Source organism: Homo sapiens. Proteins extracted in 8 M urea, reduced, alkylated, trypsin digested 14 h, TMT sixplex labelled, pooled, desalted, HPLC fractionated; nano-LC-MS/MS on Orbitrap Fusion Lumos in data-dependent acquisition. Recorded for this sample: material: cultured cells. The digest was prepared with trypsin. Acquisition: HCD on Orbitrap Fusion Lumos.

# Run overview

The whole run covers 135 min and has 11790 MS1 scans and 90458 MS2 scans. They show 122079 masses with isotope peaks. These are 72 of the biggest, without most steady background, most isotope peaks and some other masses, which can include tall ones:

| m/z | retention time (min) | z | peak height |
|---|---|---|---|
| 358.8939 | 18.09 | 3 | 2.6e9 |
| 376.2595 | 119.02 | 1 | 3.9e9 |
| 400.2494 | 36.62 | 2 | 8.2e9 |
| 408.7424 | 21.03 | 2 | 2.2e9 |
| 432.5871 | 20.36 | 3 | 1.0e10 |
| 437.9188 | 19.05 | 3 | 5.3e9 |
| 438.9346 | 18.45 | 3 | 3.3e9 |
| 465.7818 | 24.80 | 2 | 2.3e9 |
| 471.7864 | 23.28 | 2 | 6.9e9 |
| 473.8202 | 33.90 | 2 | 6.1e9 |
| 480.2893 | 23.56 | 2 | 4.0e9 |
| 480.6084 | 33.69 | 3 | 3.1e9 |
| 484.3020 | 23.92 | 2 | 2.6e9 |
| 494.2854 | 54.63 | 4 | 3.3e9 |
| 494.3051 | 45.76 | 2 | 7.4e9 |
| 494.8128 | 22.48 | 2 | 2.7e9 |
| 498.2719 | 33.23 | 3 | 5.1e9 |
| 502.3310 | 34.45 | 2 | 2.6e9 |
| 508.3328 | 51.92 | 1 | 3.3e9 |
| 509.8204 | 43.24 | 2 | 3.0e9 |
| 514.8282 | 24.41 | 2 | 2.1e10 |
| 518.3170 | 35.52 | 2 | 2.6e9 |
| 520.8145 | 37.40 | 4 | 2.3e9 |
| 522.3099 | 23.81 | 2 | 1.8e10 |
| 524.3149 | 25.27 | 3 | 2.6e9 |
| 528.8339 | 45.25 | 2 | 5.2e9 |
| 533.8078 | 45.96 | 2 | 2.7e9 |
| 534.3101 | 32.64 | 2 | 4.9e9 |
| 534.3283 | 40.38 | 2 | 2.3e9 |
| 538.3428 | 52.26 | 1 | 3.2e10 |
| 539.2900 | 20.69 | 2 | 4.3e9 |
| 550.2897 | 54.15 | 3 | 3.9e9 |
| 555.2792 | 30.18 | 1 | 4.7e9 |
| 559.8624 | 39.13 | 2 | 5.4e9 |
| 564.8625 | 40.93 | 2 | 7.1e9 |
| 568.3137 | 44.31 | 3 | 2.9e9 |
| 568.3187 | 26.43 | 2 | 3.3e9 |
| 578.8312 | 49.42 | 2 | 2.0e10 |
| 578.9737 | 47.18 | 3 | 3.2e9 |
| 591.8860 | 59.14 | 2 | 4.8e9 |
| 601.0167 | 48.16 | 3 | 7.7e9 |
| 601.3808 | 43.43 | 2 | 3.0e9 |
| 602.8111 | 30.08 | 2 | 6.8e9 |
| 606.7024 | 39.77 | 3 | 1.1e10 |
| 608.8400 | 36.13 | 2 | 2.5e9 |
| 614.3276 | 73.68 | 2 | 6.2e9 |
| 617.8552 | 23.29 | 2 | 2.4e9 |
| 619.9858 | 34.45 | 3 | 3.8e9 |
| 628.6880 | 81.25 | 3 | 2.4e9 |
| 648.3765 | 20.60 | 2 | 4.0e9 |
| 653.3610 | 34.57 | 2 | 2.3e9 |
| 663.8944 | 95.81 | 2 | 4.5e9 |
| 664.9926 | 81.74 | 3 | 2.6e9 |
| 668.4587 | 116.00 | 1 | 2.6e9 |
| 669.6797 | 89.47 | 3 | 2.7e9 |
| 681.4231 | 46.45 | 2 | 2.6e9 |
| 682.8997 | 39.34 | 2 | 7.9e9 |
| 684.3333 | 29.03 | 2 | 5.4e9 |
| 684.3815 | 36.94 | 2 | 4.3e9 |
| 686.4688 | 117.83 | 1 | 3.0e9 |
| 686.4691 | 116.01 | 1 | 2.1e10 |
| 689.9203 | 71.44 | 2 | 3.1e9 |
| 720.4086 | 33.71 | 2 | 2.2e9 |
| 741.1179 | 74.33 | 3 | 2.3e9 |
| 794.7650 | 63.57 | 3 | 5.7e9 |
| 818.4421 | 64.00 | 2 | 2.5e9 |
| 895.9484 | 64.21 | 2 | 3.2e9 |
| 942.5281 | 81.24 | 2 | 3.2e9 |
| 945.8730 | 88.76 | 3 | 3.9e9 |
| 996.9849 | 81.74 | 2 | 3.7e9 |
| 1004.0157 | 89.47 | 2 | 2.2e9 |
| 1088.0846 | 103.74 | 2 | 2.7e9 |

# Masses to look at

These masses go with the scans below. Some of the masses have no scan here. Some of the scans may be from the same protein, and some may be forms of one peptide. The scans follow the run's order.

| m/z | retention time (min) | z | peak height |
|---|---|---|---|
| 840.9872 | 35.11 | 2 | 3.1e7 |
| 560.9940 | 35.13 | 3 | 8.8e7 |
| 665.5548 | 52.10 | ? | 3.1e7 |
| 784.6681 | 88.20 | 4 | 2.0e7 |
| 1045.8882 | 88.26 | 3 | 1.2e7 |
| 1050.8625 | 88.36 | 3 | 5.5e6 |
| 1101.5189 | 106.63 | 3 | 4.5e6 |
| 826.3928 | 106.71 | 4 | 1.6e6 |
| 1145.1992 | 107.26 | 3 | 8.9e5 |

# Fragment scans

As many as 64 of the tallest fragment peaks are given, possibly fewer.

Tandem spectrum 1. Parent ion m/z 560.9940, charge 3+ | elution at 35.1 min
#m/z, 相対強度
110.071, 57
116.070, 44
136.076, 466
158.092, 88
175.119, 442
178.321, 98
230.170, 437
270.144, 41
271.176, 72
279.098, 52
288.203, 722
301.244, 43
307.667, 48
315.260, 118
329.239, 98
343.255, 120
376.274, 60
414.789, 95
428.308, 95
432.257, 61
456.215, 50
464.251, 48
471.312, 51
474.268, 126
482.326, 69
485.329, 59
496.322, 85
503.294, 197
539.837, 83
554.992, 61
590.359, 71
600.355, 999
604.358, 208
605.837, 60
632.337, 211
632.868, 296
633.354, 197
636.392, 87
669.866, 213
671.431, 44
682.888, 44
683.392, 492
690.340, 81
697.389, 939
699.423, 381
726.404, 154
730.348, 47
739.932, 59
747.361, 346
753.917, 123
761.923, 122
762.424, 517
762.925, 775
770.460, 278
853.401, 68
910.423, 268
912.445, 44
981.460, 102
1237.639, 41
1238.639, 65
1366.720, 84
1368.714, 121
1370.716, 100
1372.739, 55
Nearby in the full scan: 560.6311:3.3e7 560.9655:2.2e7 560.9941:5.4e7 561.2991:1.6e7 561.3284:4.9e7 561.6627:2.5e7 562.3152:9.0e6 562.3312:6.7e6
Ion assignments: 175.119 = y1, 288.203 = y2, 474.268 = y4, 690.340 = y6, 853.401 = y7, 605.837 = y8 2+, 669.866 = y9 2+, 343.255 = b1, 471.312 = b2, 414.789 = b3 2+, 496.322 = b4 2+, 539.837 = b5 2+, 604.358 = b6 2+, 632.868 = b7 2+, 697.389 = b8 2+, 158.092 = y1-NH3, 271.176 = y2-NH3, 315.260 = a1, 554.992 = precursor-H2O 3+, 136.076 = imm Y, 230.170 = tag ion
Ranking:
  (+229.16)-IQK(+229.16)YSEGEIR [0.99]
From: Ubiquitin carboxyl-terminal hydrolase isozyme L5 (UCHL5, Q9Y5K5)

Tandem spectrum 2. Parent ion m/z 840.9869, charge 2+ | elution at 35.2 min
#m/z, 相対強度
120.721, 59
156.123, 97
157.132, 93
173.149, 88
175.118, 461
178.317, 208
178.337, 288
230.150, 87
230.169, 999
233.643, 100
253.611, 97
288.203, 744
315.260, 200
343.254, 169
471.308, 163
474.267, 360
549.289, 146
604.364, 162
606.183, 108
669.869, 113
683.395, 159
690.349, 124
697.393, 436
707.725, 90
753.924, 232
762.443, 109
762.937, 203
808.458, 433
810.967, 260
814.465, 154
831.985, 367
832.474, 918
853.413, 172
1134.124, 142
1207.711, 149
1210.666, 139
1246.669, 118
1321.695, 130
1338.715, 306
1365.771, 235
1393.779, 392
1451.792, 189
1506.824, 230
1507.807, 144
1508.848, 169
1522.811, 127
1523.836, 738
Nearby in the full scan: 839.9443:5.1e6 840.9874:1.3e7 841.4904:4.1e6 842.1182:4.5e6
Same neutral mass as scan 1, at another charge and at about the same time. The peaks in common include that scan's b6 2+, b8 2+, y1, y2, y4, y6, y7 and y9 2+.
Ion assignments: 175.118 = y1, 288.203 = y2, 474.267 = y4, 690.349 = y6, 853.413 = y7, 1210.666 = y8, 1338.715 = y9, 669.869 = y9 2+, 343.254 = b1, 471.308 = b2, 1207.711 = b6, 604.364 = b6 2+, 1393.779 = b8, 697.393 = b8 2+, 753.924 = b9 2+, 1321.695 = y9-NH3, 315.260 = a1, 831.985 = precursor-H2O 2+, 832.474 = precursor-NH3 2+, 230.169 = tag ion
Ranking:
  (+229.16)-IQK(+229.16)YSEGEIR [0.99]
From: Ubiquitin carboxyl-terminal hydrolase isozyme L5 (UCHL5, Q9Y5K5)

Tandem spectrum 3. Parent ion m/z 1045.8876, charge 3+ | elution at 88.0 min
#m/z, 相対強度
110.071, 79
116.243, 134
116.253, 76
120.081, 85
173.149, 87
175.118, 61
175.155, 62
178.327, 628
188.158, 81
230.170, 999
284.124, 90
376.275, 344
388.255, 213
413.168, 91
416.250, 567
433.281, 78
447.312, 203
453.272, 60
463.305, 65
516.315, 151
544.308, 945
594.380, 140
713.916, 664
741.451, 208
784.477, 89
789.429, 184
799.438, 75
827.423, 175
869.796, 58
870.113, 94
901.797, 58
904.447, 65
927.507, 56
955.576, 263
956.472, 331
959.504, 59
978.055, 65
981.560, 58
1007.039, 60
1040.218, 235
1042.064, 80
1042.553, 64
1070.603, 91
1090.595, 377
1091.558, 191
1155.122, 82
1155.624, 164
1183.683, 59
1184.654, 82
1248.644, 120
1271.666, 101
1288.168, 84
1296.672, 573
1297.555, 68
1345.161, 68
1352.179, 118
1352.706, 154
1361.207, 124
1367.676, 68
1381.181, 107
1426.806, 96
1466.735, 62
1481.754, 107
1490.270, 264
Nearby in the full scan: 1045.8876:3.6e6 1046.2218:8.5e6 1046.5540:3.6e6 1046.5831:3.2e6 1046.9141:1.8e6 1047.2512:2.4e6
Ion assignments: 376.275 = y1, 447.312 = y2, 594.380 = y3, 741.451 = y4, 955.576 = y6, 1070.603 = y7, 1183.683 = y8, 1426.806 = y10, 713.916 = y10 2+, 978.055 = y15 2+, 1042.064 = y17 2+, 1090.595 = y18 2+, 1155.122 = y19 2+, 1296.672 = y22 2+, 416.250 = b1, 544.308 = b2, 827.423 = b5, 956.472 = b6, 1367.676 = b11, 1466.735 = b12, 1271.666 = b21 2+, 1345.161 = b22 2+, 1288.168 = y22-NH3 2+, 1352.179 = y23-NH3 2+, 388.255 = a1, 516.315 = a2, 1040.218 = precursor-NH3 3+, 284.124 = internal PGE, 413.168 = internal PGEE, 120.081 = imm F, 230.170 = tag ion, 1155.624 = y19 2+ isotope
Ranking:
  (+229.16)-WQPGEEPAGSVVQDSRLDTIFFAK(+229.16) [0.99]
From: Ubiquitin carboxyl-terminal hydrolase isozyme L5 (UCHL5, Q9Y5K5)

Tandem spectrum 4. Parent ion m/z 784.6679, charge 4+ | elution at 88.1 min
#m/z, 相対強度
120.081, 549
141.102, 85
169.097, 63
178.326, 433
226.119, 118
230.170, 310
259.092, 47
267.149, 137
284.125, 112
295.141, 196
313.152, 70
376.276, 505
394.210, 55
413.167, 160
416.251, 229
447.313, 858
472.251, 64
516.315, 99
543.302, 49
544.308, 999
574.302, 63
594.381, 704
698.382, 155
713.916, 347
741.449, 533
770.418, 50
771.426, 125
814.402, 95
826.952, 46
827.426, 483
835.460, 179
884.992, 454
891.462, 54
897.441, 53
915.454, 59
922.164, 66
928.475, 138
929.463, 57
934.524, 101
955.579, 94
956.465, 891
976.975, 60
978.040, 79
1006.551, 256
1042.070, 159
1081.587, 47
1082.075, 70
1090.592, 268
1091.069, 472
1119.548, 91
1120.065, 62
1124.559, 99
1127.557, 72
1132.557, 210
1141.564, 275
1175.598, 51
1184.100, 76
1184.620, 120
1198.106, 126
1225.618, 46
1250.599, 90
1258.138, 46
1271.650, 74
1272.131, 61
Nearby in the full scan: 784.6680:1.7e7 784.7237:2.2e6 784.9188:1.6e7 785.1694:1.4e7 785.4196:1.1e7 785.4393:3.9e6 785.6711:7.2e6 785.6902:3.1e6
The same neutral mass as scan 3, at another charge and at about the same time. Shared peaks include scan 3's y2, y3, y4, y6, y10 2+, y15 2+, y17 2+ and y18 2+.
Ion assignments: 376.276 = y1, 447.313 = y2, 594.381 = y3, 741.449 = y4, 955.579 = y6, 713.916 = y10 2+, 771.426 = y11 2+, 835.460 = y12 2+, 884.992 = y13 2+, 934.524 = y14 2+, 978.040 = y15 2+, 1006.551 = y16 2+, 1042.070 = y17 2+, 1090.592 = y18 2+, 770.418 = y19 3+, 416.251 = b1, 544.308 = b2, 698.382 = b4, 827.426 = b5, 956.465 = b6, 1124.559 = b8, 976.975 = b16 2+, 1141.564 = b19 2+, 1198.106 = b20 2+, 1271.650 = b21 2+, 826.952 = y12-NH3 2+, 1081.587 = y18-H2O 2+, 1082.075 = y18-NH3 2+, 1250.599 = b10-H2O, 1132.557 = b19-H2O 2+, 516.315 = a2, 928.475 = a6, 141.102 = internal PA-CO, 169.097 = internal PA, 226.119 = internal QP, 259.092 = internal EE, 267.149 = internal FF-CO, 284.125 = internal PGE, 295.141 = internal FF, 313.152 = internal PAGS, 413.167 = internal PGEE, 472.251 = internal DSRL, 120.081 = imm F, 230.170 = tag ion
Ranking:
  (+229.16)-WQPGEEPAGSVVQDSRLDTIFFAK(+229.16) [0.99]
From: Ubiquitin carboxyl-terminal hydrolase isozyme L5 (UCHL5, Q9Y5K5)

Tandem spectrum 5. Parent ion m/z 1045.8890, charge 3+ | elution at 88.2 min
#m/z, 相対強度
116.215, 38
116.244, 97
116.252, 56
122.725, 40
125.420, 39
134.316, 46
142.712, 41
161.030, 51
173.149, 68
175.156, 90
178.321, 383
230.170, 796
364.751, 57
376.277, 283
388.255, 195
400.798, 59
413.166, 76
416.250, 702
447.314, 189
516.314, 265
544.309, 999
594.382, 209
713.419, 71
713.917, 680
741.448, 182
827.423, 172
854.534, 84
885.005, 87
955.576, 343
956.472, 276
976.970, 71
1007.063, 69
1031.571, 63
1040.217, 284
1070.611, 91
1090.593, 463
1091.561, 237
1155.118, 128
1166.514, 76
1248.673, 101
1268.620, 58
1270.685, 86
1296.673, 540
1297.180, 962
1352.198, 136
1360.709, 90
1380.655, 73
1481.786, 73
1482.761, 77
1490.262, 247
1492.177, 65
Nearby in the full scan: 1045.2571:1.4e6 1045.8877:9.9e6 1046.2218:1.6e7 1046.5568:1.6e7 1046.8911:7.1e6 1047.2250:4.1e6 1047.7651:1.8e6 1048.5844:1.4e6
The same neutral mass as scan 4, in a different charge state and at about the same time. Recurring here: scan 4's y1, y2, y3, y4, y6, y10 2+, y13 2+ and y18 2+.
Ion assignments: 376.277 = y1, 447.314 = y2, 594.382 = y3, 741.448 = y4, 854.534 = y5, 955.576 = y6, 1070.611 = y7, 713.917 = y10 2+, 885.005 = y13 2+, 1090.593 = y18 2+, 1155.118 = y19 2+, 1296.673 = y22 2+, 1360.709 = y23 2+, 416.250 = b1, 544.309 = b2, 827.423 = b5, 956.472 = b6, 1268.620 = b10, 1352.198 = y23-NH3 2+, 388.255 = a1, 516.314 = a2, 1040.217 = precursor-NH3 3+, 413.166 = internal PGEE, 230.170 = tag ion, 1297.180 = y22 2+ isotope
Ranking:
  (+229.16)-WQPGEEPAGSVVQDSRLDTIFFAK(+229.16) [0.99]
From: Ubiquitin carboxyl-terminal hydrolase isozyme L5 (UCHL5, Q9Y5K5)

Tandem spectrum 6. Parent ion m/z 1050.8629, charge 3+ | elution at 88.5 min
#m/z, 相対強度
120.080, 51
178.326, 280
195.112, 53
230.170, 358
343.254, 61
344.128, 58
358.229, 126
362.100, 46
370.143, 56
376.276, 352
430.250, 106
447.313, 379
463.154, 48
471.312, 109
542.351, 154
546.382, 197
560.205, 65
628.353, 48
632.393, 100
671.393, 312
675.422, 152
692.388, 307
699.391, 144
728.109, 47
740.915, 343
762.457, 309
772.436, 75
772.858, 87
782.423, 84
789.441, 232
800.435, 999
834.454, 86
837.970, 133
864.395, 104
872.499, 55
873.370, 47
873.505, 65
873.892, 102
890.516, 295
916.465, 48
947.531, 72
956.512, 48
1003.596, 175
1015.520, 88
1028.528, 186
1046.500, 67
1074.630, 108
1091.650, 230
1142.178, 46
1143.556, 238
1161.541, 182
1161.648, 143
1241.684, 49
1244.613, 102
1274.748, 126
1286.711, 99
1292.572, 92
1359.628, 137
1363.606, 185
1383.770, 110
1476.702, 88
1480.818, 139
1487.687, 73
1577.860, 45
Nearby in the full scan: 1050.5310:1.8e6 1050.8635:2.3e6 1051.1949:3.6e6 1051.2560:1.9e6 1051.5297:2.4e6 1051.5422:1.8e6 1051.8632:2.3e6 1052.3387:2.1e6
Ion assignments: 376.276 = y1, 447.313 = y2, 546.382 = y3, 675.422 = y4, 762.457 = y5, 890.516 = y6, 1003.596 = y7, 1074.630 = y8, 1274.748 = y10, 358.229 = b1, 471.312 = b2, 542.351 = b3, 671.393 = b4, 800.435 = b5, 1028.528 = b7, 1143.556 = b8, 1244.613 = b9, 1359.628 = b10, 1487.687 = b11, 872.499 = y6-H2O, 782.423 = b5-H2O, 772.436 = a5, 344.128 = internal PMD, 560.205 = internal PMDTD, 230.170 = tag ion
Ranking:
  (+229.16)-QLAEEPMDTDQGNSMLSAIQSEVAK(+229.16) [0.99]
From: a variant or close relative of Ubiquitin carboxyl-terminal hydrolase isozyme L5 (UCHL5, Q9Y5K5)

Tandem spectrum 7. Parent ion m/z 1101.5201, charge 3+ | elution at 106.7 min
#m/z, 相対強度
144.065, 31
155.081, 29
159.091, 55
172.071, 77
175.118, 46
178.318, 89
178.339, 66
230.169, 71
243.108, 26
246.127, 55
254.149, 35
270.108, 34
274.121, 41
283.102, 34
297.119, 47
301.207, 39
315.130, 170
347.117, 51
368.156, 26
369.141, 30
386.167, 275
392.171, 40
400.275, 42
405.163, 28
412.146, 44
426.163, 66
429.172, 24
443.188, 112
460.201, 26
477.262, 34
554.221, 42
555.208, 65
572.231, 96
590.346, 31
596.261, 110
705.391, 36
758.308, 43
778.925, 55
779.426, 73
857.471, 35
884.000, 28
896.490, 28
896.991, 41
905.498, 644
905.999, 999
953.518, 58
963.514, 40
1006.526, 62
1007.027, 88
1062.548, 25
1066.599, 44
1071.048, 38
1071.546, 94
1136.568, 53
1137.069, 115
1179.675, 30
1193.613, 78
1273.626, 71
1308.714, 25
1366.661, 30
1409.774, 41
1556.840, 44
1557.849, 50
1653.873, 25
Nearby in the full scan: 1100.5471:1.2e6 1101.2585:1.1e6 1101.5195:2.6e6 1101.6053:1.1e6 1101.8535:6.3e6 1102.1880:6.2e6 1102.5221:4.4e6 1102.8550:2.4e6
Ion assignments: 175.118 = y1, 392.171 = y3, 596.261 = y5, 953.518 = y6, 477.262 = y6 2+, 1066.599 = y7, 1179.675 = y8, 590.346 = y8 2+, 1308.714 = y9, 1409.774 = y10, 705.391 = y10 2+, 1556.840 = y11, 778.925 = y11 2+, 905.498 = y14 2+, 1006.526 = y16 2+, 1071.048 = y17 2+, 1136.568 = y18 2+, 144.065 = b1, 315.130 = b3, 386.167 = b4, 443.188 = b5, 572.231 = b6, 758.308 = b7, 896.490 = y14-H2O 2+, 896.991 = y14-NH3 2+, 297.119 = b3-H2O, 368.156 = b4-H2O, 369.141 = b4-NH3, 426.163 = b5-NH3, 554.221 = b6-H2O, 555.208 = b6-NH3, 155.081 = internal PG, 172.071 = internal GN, 243.108 = internal GNA, 246.127 = internal C(+57.02)L-CO, 254.149 = internal PGV, 270.108 = internal DPG, 274.121 = internal C(+57.02)L, 347.117 = internal WC(+57.02), 405.163 = internal C(+57.02)LM, 460.201 = internal WC(+57.02)L, 159.091 = imm W, 230.169 = tag ion, 779.426 = y11 2+ isotope, 905.999 = y14 2+ isotope, 1007.027 = y16 2+ isotope, 1071.546 = y17 2+ isotope, 1137.069 = y18 2+ isotope, 1557.849 = y11 isotope
Ranking:
  (+42.01)-TGNAGEWC(+57.02)LMESDPGVFTELIK(+229.16)GFGC(+57.02)R [0.99]
From: Ubiquitin carboxyl-terminal hydrolase isozyme L5 (UCHL5, Q9Y5K5)

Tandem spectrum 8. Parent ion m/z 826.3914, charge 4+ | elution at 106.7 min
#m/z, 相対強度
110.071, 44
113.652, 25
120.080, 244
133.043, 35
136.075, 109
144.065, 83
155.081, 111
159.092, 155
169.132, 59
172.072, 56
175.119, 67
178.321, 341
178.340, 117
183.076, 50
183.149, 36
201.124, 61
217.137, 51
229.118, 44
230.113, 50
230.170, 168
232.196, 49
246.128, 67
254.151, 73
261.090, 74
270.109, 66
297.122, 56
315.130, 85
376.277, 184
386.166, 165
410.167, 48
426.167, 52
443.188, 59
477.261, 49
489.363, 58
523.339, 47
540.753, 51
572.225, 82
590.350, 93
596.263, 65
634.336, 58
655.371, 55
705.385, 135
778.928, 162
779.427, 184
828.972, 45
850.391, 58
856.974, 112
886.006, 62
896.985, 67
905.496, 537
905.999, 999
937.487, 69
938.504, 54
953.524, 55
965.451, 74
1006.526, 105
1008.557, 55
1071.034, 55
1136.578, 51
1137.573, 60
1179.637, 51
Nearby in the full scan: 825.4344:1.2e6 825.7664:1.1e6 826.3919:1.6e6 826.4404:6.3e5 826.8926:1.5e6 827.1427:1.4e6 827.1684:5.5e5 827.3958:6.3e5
Same neutral mass as scan 7, in a different charge state and at about the same time. The peaks in common include that scan's y6 2+, y8 2+, y10 2+, y11 2+, y14 2+, y16 2+, y17 2+ and y18 2+.
Ion assignments: 175.119 = y1, 596.263 = y5, 953.524 = y6, 477.261 = y6 2+, 590.350 = y8 2+, 705.385 = y10 2+, 778.928 = y11 2+, 856.974 = y13 2+, 905.496 = y14 2+, 1006.526 = y16 2+, 1071.034 = y17 2+, 1136.578 = y18 2+, 144.065 = b1, 315.130 = b3, 386.166 = b4, 443.188 = b5, 572.225 = b6, 896.985 = y14-NH3 2+, 183.076 = b2-H2O, 297.122 = b3-H2O, 426.167 = b5-NH3, 155.081 = internal PG, 172.072 = internal GN, 254.151 = internal PGV, 261.090 = internal ME, 270.109 = internal DPG, 120.080 = imm F, 133.043 = imm C(cam), 159.092 = imm W, 230.170 = tag ion, 779.427 = y11 2+ isotope, 905.999 = y14 2+ isotope
Ranking:
  (+42.01)-TGNAGEWC(+57.02)LMESDPGVFTELIK(+229.16)GFGC(+57.02)R [0.99]
From: Ubiquitin carboxyl-terminal hydrolase isozyme L5 (UCHL5, Q9Y5K5)

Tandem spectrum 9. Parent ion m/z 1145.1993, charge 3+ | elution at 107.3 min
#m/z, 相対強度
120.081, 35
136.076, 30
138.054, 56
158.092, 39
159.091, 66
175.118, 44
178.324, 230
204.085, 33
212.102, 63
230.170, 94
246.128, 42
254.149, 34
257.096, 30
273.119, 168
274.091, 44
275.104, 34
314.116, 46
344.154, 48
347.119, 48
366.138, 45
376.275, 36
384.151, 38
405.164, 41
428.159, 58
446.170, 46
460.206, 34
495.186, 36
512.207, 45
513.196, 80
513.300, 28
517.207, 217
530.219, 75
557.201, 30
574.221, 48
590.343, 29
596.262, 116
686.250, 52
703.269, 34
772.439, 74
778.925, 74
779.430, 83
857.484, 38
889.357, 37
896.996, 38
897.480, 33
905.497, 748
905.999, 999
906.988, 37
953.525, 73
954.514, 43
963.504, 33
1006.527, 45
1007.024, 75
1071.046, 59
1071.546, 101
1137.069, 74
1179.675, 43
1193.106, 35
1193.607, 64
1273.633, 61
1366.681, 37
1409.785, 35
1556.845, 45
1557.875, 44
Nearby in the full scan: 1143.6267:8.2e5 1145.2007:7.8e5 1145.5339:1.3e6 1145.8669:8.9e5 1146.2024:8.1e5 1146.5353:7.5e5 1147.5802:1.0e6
Against scan 7, this peptide measures about 131.04 Da heavier. The peaks in common include that scan's y8, y8 2+, y10, y11, y11 2+, y14 2+, y16 2+ and y17 2+. Shifted by that mass: that scan's b1 to 275.104 (b2 here), b3 to 446.170 (b4 here), b4 to 517.207 (b5 here), b5 to 574.221 (b6 here), b6 to 703.269 (b7 here).
Ion assignments: 175.118 = y1, 596.262 = y5, 953.525 = y6, 1179.675 = y8, 590.343 = y8 2+, 1409.785 = y10, 1556.845 = y11, 778.925 = y11 2+, 905.497 = y14 2+, 1006.527 = y16 2+, 1071.046 = y17 2+, 1193.106 = y19 2+, 275.104 = b2, 446.170 = b4, 517.207 = b5, 574.221 = b6, 703.269 = b7, 889.357 = b8, 158.092 = y1-NH3, 896.996 = y14-NH3 2+, 954.514 = y15-NH3 2+, 257.096 = b2-H2O, 314.116 = b3-H2O, 428.159 = b4-H2O, 557.201 = b6-NH3, 686.250 = b7-NH3, 254.149 = internal PGV, 273.119 = internal TGN, 344.154 = internal TGNA, 347.119 = internal WC(+57.02), 405.164 = internal C(+57.02)LM, 120.081 = imm F, 159.091 = imm W, 230.170 = tag ion, 779.430 = y11 2+ isotope, 905.999 = y14 2+ isotope, 1007.024 = y16 2+ isotope, 1071.546 = y17 2+ isotope, 1193.607 = y19 2+ isotope
Ranking:
  (+42.01)-MTGNAGEWC(+57.02)LMESDPGVFTELIK(+229.16)GFGC(+57.02)R [0.99]
From: Ubiquitin carboxyl-terminal hydrolase isozyme L5 (UCHL5, Q9Y5K5)

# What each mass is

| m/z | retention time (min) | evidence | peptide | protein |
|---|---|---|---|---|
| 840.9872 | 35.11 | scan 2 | (+229.16)-IQK(+229.16)YSEGEIR | UCHL5 |
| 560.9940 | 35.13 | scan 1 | (+229.16)-IQK(+229.16)YSEGEIR | UCHL5 |
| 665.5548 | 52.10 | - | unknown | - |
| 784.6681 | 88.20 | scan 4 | (+229.16)-WQPGEEPAGSVVQDSRLDTIFFAK(+229.16) | UCHL5 |
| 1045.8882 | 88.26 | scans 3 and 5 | (+229.16)-WQPGEEPAGSVVQDSRLDTIFFAK(+229.16) | UCHL5 |
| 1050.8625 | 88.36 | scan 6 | (+229.16)-QLAEEPMDTDQGNSMLSAIQSEVAK(+229.16) | a variant or close relative of UCHL5 |
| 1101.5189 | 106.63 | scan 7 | (+42.01)-TGNAGEWC(+57.02)LMESDPGVFTELIK(+229.16)GFGC(+57.02)R | UCHL5 |
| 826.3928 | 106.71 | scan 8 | (+42.01)-TGNAGEWC(+57.02)LMESDPGVFTELIK(+229.16)GFGC(+57.02)R | UCHL5 |
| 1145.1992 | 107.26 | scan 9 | (+42.01)-MTGNAGEWC(+57.02)LMESDPGVFTELIK(+229.16)GFGC(+57.02)R | UCHL5 |

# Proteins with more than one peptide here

- Scans 1, 2, 3, 4, 5, 6, 7, 8 and 9: 5 peptides of Ubiquitin carboxyl-terminal hydrolase isozyme L5 (UCHL5, Q9Y5K5) or of its close relatives.